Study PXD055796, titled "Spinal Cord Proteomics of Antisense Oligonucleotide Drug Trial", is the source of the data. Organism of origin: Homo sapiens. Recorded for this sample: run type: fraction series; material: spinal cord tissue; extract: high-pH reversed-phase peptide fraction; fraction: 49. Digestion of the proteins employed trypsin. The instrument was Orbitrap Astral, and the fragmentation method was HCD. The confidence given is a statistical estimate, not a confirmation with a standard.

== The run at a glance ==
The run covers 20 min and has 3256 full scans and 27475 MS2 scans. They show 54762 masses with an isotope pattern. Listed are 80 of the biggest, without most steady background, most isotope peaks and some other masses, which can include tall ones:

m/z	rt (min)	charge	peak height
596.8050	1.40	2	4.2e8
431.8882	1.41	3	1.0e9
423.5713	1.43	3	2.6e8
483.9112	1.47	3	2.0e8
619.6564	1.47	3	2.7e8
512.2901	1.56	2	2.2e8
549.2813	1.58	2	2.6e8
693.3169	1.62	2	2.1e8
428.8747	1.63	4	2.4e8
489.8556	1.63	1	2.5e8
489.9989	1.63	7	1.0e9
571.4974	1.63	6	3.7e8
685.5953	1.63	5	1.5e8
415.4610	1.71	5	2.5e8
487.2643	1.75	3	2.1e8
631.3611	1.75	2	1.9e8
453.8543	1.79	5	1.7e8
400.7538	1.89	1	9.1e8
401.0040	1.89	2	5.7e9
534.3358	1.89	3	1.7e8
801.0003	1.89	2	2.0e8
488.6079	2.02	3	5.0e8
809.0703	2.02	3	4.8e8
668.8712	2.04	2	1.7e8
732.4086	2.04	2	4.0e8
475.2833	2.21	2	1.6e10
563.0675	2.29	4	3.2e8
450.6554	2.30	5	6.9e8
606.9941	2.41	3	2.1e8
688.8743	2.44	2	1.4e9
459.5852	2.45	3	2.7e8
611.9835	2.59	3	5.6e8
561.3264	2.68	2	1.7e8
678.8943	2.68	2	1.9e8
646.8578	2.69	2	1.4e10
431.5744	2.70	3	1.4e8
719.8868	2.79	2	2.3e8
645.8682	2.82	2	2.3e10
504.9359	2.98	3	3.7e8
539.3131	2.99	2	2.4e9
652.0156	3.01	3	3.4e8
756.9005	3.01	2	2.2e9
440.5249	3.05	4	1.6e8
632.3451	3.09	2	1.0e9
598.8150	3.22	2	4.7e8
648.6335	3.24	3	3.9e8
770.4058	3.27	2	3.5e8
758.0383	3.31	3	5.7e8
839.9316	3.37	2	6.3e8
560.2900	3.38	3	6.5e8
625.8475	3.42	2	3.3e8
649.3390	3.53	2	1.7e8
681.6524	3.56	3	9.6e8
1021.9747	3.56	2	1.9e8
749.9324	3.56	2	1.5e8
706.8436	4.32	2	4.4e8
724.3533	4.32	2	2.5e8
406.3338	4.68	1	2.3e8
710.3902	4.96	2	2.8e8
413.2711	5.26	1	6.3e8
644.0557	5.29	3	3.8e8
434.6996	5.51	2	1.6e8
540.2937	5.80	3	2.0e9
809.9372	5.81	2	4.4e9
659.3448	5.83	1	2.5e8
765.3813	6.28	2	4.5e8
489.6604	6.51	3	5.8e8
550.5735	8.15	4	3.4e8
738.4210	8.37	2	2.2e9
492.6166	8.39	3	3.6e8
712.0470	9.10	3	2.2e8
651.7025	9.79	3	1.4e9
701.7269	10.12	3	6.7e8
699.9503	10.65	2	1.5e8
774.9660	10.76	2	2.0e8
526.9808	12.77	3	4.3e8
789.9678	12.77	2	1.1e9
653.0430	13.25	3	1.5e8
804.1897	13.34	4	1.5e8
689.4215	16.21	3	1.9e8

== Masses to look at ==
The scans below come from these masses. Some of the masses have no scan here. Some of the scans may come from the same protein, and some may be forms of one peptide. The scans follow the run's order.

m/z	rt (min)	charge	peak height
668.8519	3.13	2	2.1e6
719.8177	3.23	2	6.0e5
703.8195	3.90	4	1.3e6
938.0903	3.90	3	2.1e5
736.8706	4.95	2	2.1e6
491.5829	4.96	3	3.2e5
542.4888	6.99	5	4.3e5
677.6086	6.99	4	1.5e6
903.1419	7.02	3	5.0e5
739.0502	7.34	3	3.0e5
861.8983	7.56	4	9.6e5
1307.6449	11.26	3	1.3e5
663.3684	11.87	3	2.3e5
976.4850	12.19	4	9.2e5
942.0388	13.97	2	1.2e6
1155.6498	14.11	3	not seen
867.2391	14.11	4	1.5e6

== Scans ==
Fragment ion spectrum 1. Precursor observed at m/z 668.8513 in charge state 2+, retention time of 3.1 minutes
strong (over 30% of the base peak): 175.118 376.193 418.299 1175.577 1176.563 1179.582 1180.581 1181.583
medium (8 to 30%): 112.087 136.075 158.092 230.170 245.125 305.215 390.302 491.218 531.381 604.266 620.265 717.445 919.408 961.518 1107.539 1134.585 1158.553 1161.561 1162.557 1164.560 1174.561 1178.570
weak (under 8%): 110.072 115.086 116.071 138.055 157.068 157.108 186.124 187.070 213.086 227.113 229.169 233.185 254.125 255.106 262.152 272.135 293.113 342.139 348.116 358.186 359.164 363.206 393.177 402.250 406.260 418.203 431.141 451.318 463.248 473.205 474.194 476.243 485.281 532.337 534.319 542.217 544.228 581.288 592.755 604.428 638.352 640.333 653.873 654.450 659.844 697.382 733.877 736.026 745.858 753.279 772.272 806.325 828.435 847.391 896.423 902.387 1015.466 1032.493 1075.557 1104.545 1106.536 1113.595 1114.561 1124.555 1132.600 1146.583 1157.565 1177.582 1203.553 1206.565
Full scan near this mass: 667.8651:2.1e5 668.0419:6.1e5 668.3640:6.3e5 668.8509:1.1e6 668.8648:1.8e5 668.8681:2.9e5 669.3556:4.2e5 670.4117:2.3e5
Putative peptide: [TMTpro]-ILGEEDNSR
Reliability: 0.99
Fragment annotation: 112.087: imm(R-NH3), 157.108: y1-H2O, 158.092: y1-NH3, 175.118: y1, 245.125: y2-NH3, 262.152: y2, 305.215: intact tag, 358.186: y3-H2O, 359.164: y3-NH3, 376.193: y3, 390.302: a1, 418.299: b1, 431.141: GEED internal, 473.205: y4-H2O, 474.194: y4-NH3, 491.218: y4, 531.381: b2, 620.265: y5, 659.844: parent-H2O++, 717.445: b4, 806.325: y7, 902.387: y8-NH3, 919.408: y8, 961.518: b6, 1075.557: b7

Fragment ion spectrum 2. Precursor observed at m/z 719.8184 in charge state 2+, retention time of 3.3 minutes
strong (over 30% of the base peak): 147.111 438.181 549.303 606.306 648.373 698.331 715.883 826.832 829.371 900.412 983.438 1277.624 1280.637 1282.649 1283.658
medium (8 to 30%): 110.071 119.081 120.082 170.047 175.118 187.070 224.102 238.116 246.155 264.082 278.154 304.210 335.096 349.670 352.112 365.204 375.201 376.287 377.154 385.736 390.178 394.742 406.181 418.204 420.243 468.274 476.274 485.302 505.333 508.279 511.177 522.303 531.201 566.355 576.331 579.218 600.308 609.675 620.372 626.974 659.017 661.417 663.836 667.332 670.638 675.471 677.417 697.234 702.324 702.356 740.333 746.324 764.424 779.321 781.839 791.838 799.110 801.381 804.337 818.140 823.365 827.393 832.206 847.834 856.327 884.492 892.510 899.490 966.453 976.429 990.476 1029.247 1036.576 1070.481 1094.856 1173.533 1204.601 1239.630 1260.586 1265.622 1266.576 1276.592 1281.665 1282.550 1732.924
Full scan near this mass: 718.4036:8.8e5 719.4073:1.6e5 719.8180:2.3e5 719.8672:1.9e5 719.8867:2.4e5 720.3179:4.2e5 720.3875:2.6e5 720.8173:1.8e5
Putative peptide: none found

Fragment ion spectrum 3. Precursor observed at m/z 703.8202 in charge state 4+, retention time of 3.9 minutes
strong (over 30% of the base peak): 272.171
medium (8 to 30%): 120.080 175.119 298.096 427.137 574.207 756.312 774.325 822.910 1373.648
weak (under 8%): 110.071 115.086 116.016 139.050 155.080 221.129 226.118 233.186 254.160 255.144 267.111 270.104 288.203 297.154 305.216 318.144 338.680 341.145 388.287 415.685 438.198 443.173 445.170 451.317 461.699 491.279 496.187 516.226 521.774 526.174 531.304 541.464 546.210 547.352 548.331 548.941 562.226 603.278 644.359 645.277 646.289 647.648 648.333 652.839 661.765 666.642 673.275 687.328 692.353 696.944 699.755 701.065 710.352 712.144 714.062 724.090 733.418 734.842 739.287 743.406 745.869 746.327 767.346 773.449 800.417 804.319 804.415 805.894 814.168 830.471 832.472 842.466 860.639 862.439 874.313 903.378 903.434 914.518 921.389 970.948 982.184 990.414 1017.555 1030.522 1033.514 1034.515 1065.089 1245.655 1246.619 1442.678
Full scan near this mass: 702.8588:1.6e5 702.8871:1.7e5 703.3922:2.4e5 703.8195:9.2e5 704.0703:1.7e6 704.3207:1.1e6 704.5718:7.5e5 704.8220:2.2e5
Putative peptide: C[Carbamidomethyl]HEFVTFSC[Carbamidomethyl]PGADK[TMTpro]GPDTDDPR
Reliability: 0.99
Fragment annotation: 110.071: imm(H), 120.080: imm(F), 155.080: PG internal, 175.119: y1, 226.118: PGA internal, 254.160: y2-H2O, 255.144: y2-NH3, 270.104: a2, 272.171: y2, 298.096: b2, 305.216: intact tag, 341.145: PGAD internal, 427.137: b3, 496.187: TFSC[Carbamidomethyl] internal, 546.210: a4, 548.331: DK[TMTpro] internal, 548.941: y13+++, 574.207: b4, 603.278: y5, 645.277: a5, 652.839: y9++, 661.765: b11++, 666.642: b15+++, 673.275: b5, 710.352: y10++, 745.869: y11++, 746.327: a6, 756.312: b6-H2O, 773.449: PGADK[TMTpro] internal, 774.325: b6, 822.910: y13++, 830.471: PGADK[TMTpro]G internal, 903.378: b7-H2O, 921.389: b7, 970.948: b14++, 990.414: b8-H2O

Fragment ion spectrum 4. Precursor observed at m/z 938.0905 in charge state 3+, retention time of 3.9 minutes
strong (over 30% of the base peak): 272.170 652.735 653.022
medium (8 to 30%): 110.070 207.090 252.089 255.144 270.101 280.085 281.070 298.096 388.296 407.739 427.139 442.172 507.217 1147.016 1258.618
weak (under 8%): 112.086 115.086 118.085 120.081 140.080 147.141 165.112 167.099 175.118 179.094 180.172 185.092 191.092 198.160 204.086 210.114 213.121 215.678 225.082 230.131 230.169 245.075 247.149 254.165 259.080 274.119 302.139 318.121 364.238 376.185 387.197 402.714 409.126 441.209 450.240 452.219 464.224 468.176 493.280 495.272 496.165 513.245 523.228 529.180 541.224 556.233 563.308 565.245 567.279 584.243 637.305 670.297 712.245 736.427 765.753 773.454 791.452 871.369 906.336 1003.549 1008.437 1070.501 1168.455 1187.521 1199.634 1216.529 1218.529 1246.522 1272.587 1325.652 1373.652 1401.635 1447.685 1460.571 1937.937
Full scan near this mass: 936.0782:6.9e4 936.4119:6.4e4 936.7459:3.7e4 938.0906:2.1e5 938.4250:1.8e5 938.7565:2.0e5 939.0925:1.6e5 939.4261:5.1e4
The same neutral mass as scan 3, at another charge and at about the same time. Recurring here: that scan's b2, b3, y1 and y2.
Putative peptide: C[Carbamidomethyl]HEFVTFSC[Carbamidomethyl]PGADK[TMTpro]GPDTDDPR
Reliability: 0.90
Fragment annotation: 110.070: imm(H), 112.086: imm(R-NH3), 120.081: imm(F), 175.118: y1, 255.144: y2-NH3, 270.101: a2, 272.170: y2, 280.085: b2-H2O, 298.096: b2, 302.139: y5++, 376.185: EFV internal, 387.197: y3, 409.126: b3-H2O, 427.139: b3, 513.245: HEFV internal, 1070.501: y17++, 1147.016: b18-H2O++, 1168.455: b9

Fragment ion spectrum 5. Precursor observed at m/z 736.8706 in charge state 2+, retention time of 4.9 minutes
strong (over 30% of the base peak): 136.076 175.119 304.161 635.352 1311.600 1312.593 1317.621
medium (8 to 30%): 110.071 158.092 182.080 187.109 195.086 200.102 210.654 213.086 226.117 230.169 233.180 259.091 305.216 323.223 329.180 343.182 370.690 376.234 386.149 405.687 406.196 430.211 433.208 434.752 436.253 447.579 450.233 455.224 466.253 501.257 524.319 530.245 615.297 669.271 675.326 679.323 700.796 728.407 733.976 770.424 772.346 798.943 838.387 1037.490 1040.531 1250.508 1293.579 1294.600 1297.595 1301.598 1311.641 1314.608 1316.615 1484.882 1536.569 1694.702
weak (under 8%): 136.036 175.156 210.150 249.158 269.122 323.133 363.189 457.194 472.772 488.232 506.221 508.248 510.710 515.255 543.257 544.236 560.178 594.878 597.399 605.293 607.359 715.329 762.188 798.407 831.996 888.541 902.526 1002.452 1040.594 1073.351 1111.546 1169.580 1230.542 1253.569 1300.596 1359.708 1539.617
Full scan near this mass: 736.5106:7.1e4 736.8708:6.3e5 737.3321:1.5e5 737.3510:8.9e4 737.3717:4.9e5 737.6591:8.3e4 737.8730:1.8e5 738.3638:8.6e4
Putative peptide: [TMTpro]-MAQYLEEER
Reliability: 0.99
Fragment annotation: 136.076: imm(Y), 158.092: y1-NH3, 175.119: y1, 304.161: y2, 305.216: intact tag, 406.196: YLE internal, 433.208: y3, 436.253: b1, 544.236: y4-H2O, 607.359: a3, 635.352: b3, 675.326: y5, 798.407: b4, 838.387: y6, 1037.490: y8, 1040.531: b6, 1169.580: b7

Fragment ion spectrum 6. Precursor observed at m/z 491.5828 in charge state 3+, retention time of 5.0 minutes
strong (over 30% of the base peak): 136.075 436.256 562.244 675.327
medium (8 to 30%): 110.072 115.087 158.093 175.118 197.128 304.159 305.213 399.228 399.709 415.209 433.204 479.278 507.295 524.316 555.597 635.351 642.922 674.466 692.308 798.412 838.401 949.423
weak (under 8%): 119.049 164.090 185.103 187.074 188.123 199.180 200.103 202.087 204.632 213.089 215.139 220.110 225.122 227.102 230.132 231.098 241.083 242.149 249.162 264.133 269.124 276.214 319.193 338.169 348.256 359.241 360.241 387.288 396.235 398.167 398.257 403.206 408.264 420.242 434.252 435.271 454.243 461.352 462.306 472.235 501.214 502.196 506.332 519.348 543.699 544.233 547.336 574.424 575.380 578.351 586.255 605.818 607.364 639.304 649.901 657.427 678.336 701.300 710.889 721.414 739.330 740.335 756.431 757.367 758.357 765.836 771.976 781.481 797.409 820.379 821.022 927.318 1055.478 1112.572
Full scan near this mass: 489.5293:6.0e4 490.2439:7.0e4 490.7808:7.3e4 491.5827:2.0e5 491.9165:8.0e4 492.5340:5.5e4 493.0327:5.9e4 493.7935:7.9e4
The same neutral mass as scan 5, in a different charge state and at about the same time. Shared peaks include scan 5's b1, b3, b4, y1, y2, y3, y5 and y6.
Putative peptide: [TMTpro]-MAQYLEEER
Reliability: 0.99
Fragment annotation: 136.075: imm(Y), 158.093: y1-NH3, 175.118: y1, 200.103: AQ internal, 304.159: y2, 305.213: intact tag, 338.169: y5++, 408.264: a1, 433.204: y3, 436.256: b1, 507.295: b2, 544.233: y4-H2O, 562.244: y4, 607.364: a3, 635.351: b3, 675.327: y5, 798.412: b4, 820.379: y6-H2O, 838.401: y6, 949.423: y7-NH3

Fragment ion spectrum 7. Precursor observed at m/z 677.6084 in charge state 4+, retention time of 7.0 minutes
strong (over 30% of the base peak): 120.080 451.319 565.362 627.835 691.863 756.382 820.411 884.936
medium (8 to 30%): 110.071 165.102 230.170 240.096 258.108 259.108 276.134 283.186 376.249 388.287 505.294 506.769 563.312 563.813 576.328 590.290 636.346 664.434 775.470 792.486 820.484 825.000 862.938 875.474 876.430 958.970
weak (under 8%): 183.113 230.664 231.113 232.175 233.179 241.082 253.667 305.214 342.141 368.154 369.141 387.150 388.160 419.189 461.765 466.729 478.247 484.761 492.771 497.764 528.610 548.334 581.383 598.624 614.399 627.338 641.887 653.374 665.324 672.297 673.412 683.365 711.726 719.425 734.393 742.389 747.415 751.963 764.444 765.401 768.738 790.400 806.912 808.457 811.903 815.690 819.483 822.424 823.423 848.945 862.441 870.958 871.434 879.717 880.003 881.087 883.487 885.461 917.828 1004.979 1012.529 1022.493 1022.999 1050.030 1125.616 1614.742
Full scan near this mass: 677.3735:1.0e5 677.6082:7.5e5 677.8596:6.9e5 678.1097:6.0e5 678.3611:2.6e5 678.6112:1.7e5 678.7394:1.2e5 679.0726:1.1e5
Putative peptide: [TMTpro]-AELEQHLEQEQEFQVNK[TMTpro]
Reliability: 0.99
Fragment annotation: 110.071: imm(H), 120.080: imm(F), 240.096: EQ-H2O internal, 258.108: EQ internal, 276.134: FQ internal, 283.186: y2++, 305.214: intact tag, 369.141: EQE-H2O internal, 376.249: b1, 387.150: EQE internal, 451.319: y1, 461.765: y5-NH3++, 497.764: b6-H2O++, 505.294: b2, 506.769: b6++, 548.334: y2-NH3, 563.312: b7++, 563.813: b7++ isotope, 565.362: y2, 627.835: b8++, 664.434: y3, 691.863: b9++, 719.425: a4, 747.415: b4, 756.382: b10++, 792.486: y4, 811.903: b11-NH3++, 820.411: b11++, 875.474: b5, 876.430: b12-NH3++, 884.936: b12++, 1012.529: b6, 1022.493: b14++, 1022.999: b14++ isotope, 1125.616: b7

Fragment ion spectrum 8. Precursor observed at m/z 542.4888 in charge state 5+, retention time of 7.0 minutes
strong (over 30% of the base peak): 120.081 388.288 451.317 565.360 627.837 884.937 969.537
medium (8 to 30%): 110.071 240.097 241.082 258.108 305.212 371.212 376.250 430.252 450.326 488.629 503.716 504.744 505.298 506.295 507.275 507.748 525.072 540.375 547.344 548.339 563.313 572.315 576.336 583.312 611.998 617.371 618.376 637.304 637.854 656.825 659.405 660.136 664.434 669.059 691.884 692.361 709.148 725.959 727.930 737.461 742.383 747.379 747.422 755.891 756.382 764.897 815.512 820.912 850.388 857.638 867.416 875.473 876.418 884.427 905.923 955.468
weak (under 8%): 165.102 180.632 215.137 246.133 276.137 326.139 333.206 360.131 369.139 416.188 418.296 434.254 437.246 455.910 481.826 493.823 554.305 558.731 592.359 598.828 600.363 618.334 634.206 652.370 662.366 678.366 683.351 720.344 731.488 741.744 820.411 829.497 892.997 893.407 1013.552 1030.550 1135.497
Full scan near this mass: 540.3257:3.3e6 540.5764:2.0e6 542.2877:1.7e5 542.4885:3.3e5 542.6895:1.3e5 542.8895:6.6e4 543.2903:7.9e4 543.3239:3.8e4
Putative peptide: [TMTpro]-AELEQHLEQEQEFQVNK[TMTpro] selected as M+1
Reliability: 0.99
Fragment annotation: 110.071: imm(H), 120.081: imm(F), 305.212: intact tag, 376.250: b1, 451.317: y1, 505.298: b2, 548.339: y2-NH3, 554.305: b7-H2O++, 563.313: b7++, 565.360: y2, 598.828: y7++, 600.363: b3-H2O, 618.376: b3, 627.837: b8++, 664.434: y3, 683.351: b9-NH3++, 747.379: b10-H2O++, 747.422: b4, 756.382: b10++, 820.411: b11++, 820.912: b11++ isotope, 875.473: b5, 876.418: b12-NH3++, 884.937: b12++

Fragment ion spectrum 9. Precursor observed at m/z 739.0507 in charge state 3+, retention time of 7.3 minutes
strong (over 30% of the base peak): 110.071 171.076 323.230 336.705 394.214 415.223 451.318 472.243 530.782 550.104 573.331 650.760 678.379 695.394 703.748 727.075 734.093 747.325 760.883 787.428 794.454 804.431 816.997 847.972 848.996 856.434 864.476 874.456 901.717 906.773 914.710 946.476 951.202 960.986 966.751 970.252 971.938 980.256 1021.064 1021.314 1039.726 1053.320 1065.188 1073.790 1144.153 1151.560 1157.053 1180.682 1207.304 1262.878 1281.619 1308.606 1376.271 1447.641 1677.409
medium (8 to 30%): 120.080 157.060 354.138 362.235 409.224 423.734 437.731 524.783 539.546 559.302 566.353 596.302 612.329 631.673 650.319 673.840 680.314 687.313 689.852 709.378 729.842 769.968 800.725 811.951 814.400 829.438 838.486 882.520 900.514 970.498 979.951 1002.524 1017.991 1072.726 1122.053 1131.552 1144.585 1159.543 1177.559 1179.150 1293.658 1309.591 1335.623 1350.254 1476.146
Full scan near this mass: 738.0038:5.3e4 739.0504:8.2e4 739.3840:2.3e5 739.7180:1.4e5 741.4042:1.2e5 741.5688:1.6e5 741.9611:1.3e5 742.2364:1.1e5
Putative peptide: [TMTpro]-GPNVDSSTDMLVEDK[TMTpro]
Reliability: 0.99
Fragment annotation: 362.235: b1, 451.318: y1, 566.353: y2, 573.331: b3, 695.394: y3, 787.428: b5, 794.454: y4, 856.434: b6-H2O, 874.456: b6, 1159.543: b9-H2O, 1177.559: b9, 1308.606: b10

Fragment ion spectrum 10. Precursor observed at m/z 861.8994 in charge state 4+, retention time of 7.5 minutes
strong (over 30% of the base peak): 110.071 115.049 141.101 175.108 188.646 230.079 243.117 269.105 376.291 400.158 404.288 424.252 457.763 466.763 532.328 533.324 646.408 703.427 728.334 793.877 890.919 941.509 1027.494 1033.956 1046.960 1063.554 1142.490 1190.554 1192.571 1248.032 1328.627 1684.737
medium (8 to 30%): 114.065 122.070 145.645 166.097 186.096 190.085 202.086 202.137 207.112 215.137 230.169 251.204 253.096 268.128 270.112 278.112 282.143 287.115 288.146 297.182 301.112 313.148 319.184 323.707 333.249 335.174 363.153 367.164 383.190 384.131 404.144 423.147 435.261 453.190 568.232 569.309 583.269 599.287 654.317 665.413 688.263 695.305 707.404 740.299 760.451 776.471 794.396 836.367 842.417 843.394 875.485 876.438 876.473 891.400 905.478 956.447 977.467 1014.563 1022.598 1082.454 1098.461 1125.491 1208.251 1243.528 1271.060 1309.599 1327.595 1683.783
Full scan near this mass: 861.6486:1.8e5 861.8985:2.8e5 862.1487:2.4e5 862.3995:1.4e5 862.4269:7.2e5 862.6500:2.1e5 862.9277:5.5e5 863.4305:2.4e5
Putative peptide: [TMTpro]-VEIGGDGQTTDGTEPSHMHYALDENYFR selected as M+1
Reliability: 0.90
Fragment annotation: 110.071: imm(H), 230.079: GGD internal, 301.112: DGQ internal, 376.291: a1, 404.288: b1, 453.190: PSHM internal, 533.324: b2, 599.287: y4, 646.408: b3, 703.427: b4, 728.334: y5, 760.451: b5, 875.485: b6, 956.447: y7, 1027.494: y8, 1033.956: y17++, 1082.454: y18-H2O++, 1190.554: y9, 1248.032: y21-NH3++, 1309.599: y10-H2O, 1327.595: y10

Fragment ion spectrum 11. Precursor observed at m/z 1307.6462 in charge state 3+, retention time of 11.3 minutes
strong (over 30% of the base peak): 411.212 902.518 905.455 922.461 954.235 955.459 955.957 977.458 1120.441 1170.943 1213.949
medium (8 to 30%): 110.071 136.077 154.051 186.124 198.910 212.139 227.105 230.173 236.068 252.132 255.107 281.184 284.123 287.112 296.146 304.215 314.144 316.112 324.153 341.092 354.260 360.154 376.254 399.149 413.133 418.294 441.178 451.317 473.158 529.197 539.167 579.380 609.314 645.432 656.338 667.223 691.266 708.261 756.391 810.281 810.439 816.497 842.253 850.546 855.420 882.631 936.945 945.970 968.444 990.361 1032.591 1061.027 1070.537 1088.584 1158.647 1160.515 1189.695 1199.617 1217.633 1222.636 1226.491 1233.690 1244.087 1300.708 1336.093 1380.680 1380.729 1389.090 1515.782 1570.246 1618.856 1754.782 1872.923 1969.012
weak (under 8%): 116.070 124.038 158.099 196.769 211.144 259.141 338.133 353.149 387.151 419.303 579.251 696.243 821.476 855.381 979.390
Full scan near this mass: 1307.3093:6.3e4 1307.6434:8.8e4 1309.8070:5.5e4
Putative peptide: [TMTpro]-LLNQEEGEYYNVPIPEGDEEGN[Deamidated]M[Oxidation]ELRQK[TMTpro] selected as M+2
Reliability: 0.25
Other possibilities: [TMTpro]-LLNQEEGEYYNVPIPEGDEEGNM[Oxidation]ELRQK[TMTpro] selected as M+3, probability 0.15; [TMTpro]-LLNQEEGEYYN[Deamidated]VPIPEGDEEGNM[Oxidation]ELRQK[TMTpro] selected as M+2, probability 0.15; [TMTpro]-LLNQEEGEYYNVP[Oxidation]IPEGDEEGNMELRQK[TMTpro] selected as M+3, probability 0.10; something else, probability 0.35
Fragment annotation (first sequence): 136.077: imm(Y), 418.294: b1, 451.317: y1, 579.380: y2, 645.432: b3, 855.381: y12-NH3++, 902.518: b5, 968.444: y14-NH3++, 1088.584: b7, 1199.617: b8-H2O, 1217.633: b8, 1222.636: y7-NH3, 1380.680: b9

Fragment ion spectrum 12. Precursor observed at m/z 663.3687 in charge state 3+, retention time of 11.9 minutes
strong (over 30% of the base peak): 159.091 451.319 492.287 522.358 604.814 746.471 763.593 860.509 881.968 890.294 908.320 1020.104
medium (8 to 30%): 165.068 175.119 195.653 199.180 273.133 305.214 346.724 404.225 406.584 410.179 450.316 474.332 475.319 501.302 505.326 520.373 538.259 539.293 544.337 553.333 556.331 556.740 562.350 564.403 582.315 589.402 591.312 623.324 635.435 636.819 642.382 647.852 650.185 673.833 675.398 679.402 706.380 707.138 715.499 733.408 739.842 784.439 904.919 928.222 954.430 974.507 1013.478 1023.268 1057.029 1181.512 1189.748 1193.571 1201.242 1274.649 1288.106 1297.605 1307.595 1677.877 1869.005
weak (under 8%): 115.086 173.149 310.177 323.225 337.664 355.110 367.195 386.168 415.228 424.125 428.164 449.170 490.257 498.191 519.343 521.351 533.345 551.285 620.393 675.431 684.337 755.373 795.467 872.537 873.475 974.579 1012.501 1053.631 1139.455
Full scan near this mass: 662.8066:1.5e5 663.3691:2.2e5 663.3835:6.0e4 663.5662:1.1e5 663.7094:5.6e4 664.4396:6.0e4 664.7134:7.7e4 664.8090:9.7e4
Putative peptide: [TMTpro]-GISLANWM[Oxidation]C[Carbamidomethyl]LAK[TMTpro]
Reliability: 0.99
Fragment annotation: 159.091: imm(W), 305.214: intact tag, 451.319: y1, 475.319: b2, 505.326: y2-NH3, 522.358: y2, 544.337: b3-H2O, 562.350: b3, 635.435: y3, 675.431: b4, 746.471: b5, 795.467: y4, 860.509: b6

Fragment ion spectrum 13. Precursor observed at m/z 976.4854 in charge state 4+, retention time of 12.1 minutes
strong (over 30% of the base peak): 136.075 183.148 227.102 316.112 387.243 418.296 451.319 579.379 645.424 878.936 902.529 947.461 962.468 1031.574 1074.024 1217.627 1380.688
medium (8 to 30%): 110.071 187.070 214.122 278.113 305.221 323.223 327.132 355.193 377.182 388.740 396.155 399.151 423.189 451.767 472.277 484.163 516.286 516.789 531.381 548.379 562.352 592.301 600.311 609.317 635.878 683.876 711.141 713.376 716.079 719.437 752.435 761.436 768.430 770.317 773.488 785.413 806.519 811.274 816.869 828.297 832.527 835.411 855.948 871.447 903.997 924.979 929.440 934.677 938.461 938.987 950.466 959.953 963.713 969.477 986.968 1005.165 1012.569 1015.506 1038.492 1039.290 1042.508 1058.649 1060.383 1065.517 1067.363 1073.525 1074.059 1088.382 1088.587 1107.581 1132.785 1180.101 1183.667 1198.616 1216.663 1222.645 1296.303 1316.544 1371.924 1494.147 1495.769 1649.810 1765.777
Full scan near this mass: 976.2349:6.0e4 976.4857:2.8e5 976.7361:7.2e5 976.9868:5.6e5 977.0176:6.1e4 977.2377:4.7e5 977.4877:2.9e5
Putative peptide: [TMTpro]-LLNQEEGEYYNVPIPEGDEEGN[Deamidated]MELRQK[TMTpro]
Reliability: 0.60
Other possibilities: [TMTpro]-LLNQEEGEYYNVPIPEGDEEGNMELRQK[TMTpro] selected as M+1, probability 0.20; [TMTpro]-LLNQEEGEYYNVPIPEGDEEGNMELRQ[Deamidated]K[TMTpro], probability 0.05; something else, probability 0.15
Fragment annotation (first sequence): 136.075: imm(Y), 316.112: EEG internal, 377.182: YNV internal, 399.151: PEGD internal, 418.296: b1, 451.319: y1, 531.381: b2, 562.352: y2-NH3, 579.379: y2, 645.424: b3, 773.488: b4, 902.529: b5, 959.953: y14-H2O++, 1031.574: b6, 1065.517: y16-NH3++, 1074.024: y16++, 1088.587: b7, 1217.627: b8, 1380.688: b9

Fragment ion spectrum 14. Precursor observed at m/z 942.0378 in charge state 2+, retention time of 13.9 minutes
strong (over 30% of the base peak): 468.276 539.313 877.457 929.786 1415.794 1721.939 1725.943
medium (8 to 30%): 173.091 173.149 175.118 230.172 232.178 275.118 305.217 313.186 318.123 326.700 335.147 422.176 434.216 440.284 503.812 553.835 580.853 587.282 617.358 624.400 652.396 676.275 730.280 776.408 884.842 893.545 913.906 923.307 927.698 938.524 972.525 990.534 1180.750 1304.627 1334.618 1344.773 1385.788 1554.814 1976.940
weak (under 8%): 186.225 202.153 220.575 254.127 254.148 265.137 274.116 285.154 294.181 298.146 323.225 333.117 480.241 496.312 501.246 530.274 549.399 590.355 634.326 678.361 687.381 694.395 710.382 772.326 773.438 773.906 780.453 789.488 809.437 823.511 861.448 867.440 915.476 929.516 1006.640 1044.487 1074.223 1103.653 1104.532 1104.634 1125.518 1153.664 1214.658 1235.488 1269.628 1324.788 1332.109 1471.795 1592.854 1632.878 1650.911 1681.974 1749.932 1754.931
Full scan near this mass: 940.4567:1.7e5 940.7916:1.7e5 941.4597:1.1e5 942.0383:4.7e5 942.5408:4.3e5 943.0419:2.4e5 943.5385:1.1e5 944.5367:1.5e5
Putative peptide: [TMTpro]-YAIQLITAASLVC[Carbamidomethyl]R
Reliability: 0.99
Fragment annotation: 175.118: y1, 313.186: AIQ internal, 318.123: y2-NH3, 335.147: y2, 434.216: y3, 440.284: a1, 468.276: b1, 530.274: y4-NH3, 539.313: b2, 624.400: a3, 634.326: y5, 652.396: b3, 776.408: y7, 780.453: b4, 877.457: y8, 893.545: b5, 972.525: y9-H2O, 990.534: y9, 1006.640: b6, 1214.658: y11-NH3, 1344.773: y12, 1415.794: y13

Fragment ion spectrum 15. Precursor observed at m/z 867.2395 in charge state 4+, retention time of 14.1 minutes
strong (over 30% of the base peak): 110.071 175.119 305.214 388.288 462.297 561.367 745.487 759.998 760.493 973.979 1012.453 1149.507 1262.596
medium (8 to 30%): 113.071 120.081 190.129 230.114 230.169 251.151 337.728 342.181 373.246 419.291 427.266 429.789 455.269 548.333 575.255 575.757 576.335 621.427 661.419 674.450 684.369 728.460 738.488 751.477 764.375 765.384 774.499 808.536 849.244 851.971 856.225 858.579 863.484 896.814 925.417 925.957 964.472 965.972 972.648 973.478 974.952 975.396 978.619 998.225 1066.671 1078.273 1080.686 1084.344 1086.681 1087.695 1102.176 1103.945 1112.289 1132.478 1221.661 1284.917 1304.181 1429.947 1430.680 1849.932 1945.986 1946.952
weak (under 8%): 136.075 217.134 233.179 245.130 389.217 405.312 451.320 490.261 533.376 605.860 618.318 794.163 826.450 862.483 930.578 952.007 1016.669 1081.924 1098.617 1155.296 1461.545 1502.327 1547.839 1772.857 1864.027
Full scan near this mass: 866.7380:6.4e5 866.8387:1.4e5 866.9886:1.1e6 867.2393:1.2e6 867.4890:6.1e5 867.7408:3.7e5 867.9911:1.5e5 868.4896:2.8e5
Putative peptide: [TMTpro]-RVLALLDK[TMTpro]PPFLTQ[Deamidated]LHSC[Carbamidomethyl]FQTVDR selected as M+2
Reliability: 0.85
Other possibilities: something else, probability 0.15
Fragment annotation: 110.071: imm(H), 120.081: imm(F), 175.119: y1, 305.214: intact tag, 342.181: PPF internal, 389.217: y3, 455.269: PPFL internal, 490.261: y4, 575.255: y9++, 575.757: y9++ isotope, 618.318: y5, 661.419: LDK[TMTpro] internal, 765.384: y6, 862.483: parent-NH3++++, 925.417: y7, 973.979: y16++, 1012.453: y8, 1132.478: y9-NH3, 1149.507: y9, 1262.596: y10, 1304.181: y19++, 1502.327: y23++, 1946.952: y16

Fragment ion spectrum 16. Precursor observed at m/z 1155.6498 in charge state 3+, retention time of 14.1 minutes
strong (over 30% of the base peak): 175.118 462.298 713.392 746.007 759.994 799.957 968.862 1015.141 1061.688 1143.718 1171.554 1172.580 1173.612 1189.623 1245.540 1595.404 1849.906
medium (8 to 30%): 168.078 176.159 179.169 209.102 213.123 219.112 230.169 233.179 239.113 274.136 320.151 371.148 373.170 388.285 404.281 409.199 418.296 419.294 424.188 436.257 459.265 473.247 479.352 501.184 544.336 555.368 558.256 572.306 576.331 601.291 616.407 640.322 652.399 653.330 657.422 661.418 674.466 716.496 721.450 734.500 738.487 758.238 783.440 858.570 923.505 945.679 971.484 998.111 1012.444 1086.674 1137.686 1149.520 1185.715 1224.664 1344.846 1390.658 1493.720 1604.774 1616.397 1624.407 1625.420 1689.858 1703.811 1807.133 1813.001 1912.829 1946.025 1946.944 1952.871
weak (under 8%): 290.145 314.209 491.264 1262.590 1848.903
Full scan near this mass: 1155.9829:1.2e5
Putative peptide: [TMTpro]-RVLALLDK[TMTpro]PPFLTQLHSC[Carbamidomethyl]FQTVDR selected as M+2
Reliability: 0.80
Other possibilities: something else, probability 0.20
Fragment annotation: 175.118: y1, 290.145: y2, 601.291: y5-NH3, 1012.444: y8, 1149.520: y9, 1189.623: y17++, 1262.590: y10, 1390.658: y11, 1604.774: y13, 1848.903: y15, 1849.906: y15 isotope

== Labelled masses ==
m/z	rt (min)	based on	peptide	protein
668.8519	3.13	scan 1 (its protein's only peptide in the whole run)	[TMTpro]-ILGEEDNSR	SERPINB8 (rests on one peptide)
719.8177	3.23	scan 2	unlabelled	-
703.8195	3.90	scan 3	C[Carbamidomethyl]HEFVTFSC[Carbamidomethyl]PGADK[TMTpro]GPDTDDPR	PRKCA
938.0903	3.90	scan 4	C[Carbamidomethyl]HEFVTFSC[Carbamidomethyl]PGADK[TMTpro]GPDTDDPR	PRKCA
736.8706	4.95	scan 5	[TMTpro]-MAQYLEEER	CCDC6
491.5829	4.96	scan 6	[TMTpro]-MAQYLEEER	CCDC6
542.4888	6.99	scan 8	[TMTpro]-AELEQHLEQEQEFQVNK[TMTpro] selected as M+1	CCDC6
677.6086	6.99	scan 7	[TMTpro]-AELEQHLEQEQEFQVNK[TMTpro]	CCDC6
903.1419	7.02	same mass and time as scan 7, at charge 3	[TMTpro]-AELEQHLEQEQEFQVNK[TMTpro]	CCDC6
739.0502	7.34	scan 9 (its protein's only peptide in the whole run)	[TMTpro]-GPNVDSSTDMLVEDK[TMTpro]	MTMR3 (rests on one peptide)
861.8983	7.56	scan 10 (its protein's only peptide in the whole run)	[TMTpro]-VEIGGDGQTTDGTEPSHMHYALDENYFR selected as M+1	GALC (rests on one peptide)
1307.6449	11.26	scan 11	[TMTpro]-LLNQEEGEYYNVPIPEGDEEGN[Deamidated]M[Oxidation]ELRQK[TMTpro] selected as M+2 (only a guess)	PRKCA, if the peptide is right
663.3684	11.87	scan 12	[TMTpro]-GISLANWM[Oxidation]C[Carbamidomethyl]LAK[TMTpro]	LYZ
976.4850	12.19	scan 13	[TMTpro]-LLNQEEGEYYNVPIPEGDEEGN[Deamidated]MELRQK[TMTpro] (uncertain)	PRKCA
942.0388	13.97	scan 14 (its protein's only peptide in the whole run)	[TMTpro]-YAIQLITAASLVC[Carbamidomethyl]R	RUVBL2 (rests on one peptide)
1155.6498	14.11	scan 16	[TMTpro]-RVLALLDK[TMTpro]PPFLTQLHSC[Carbamidomethyl]FQTVDR selected as M+2 (uncertain)	PRKCA, if the peptide is right
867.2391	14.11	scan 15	[TMTpro]-RVLALLDK[TMTpro]PPFLTQ[Deamidated]LHSC[Carbamidomethyl]FQTVDR selected as M+2	PRKCA

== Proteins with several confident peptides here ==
- Scans 3, 4, 13 and 15: 3 peptides of Protein kinase C alpha type (PRKCA, P17252). These scans cover residues 78-99, 277-304 and 389-412 of its 672 residues. Scans 11 and 16 may belong here too.
- Scans 5, 6, 7 and 8: 2 peptides of Coiled-coil domain-containing protein 6 (CCDC6, Q16204). These scans cover residues 157-173 and 287-295 of its 474 residues.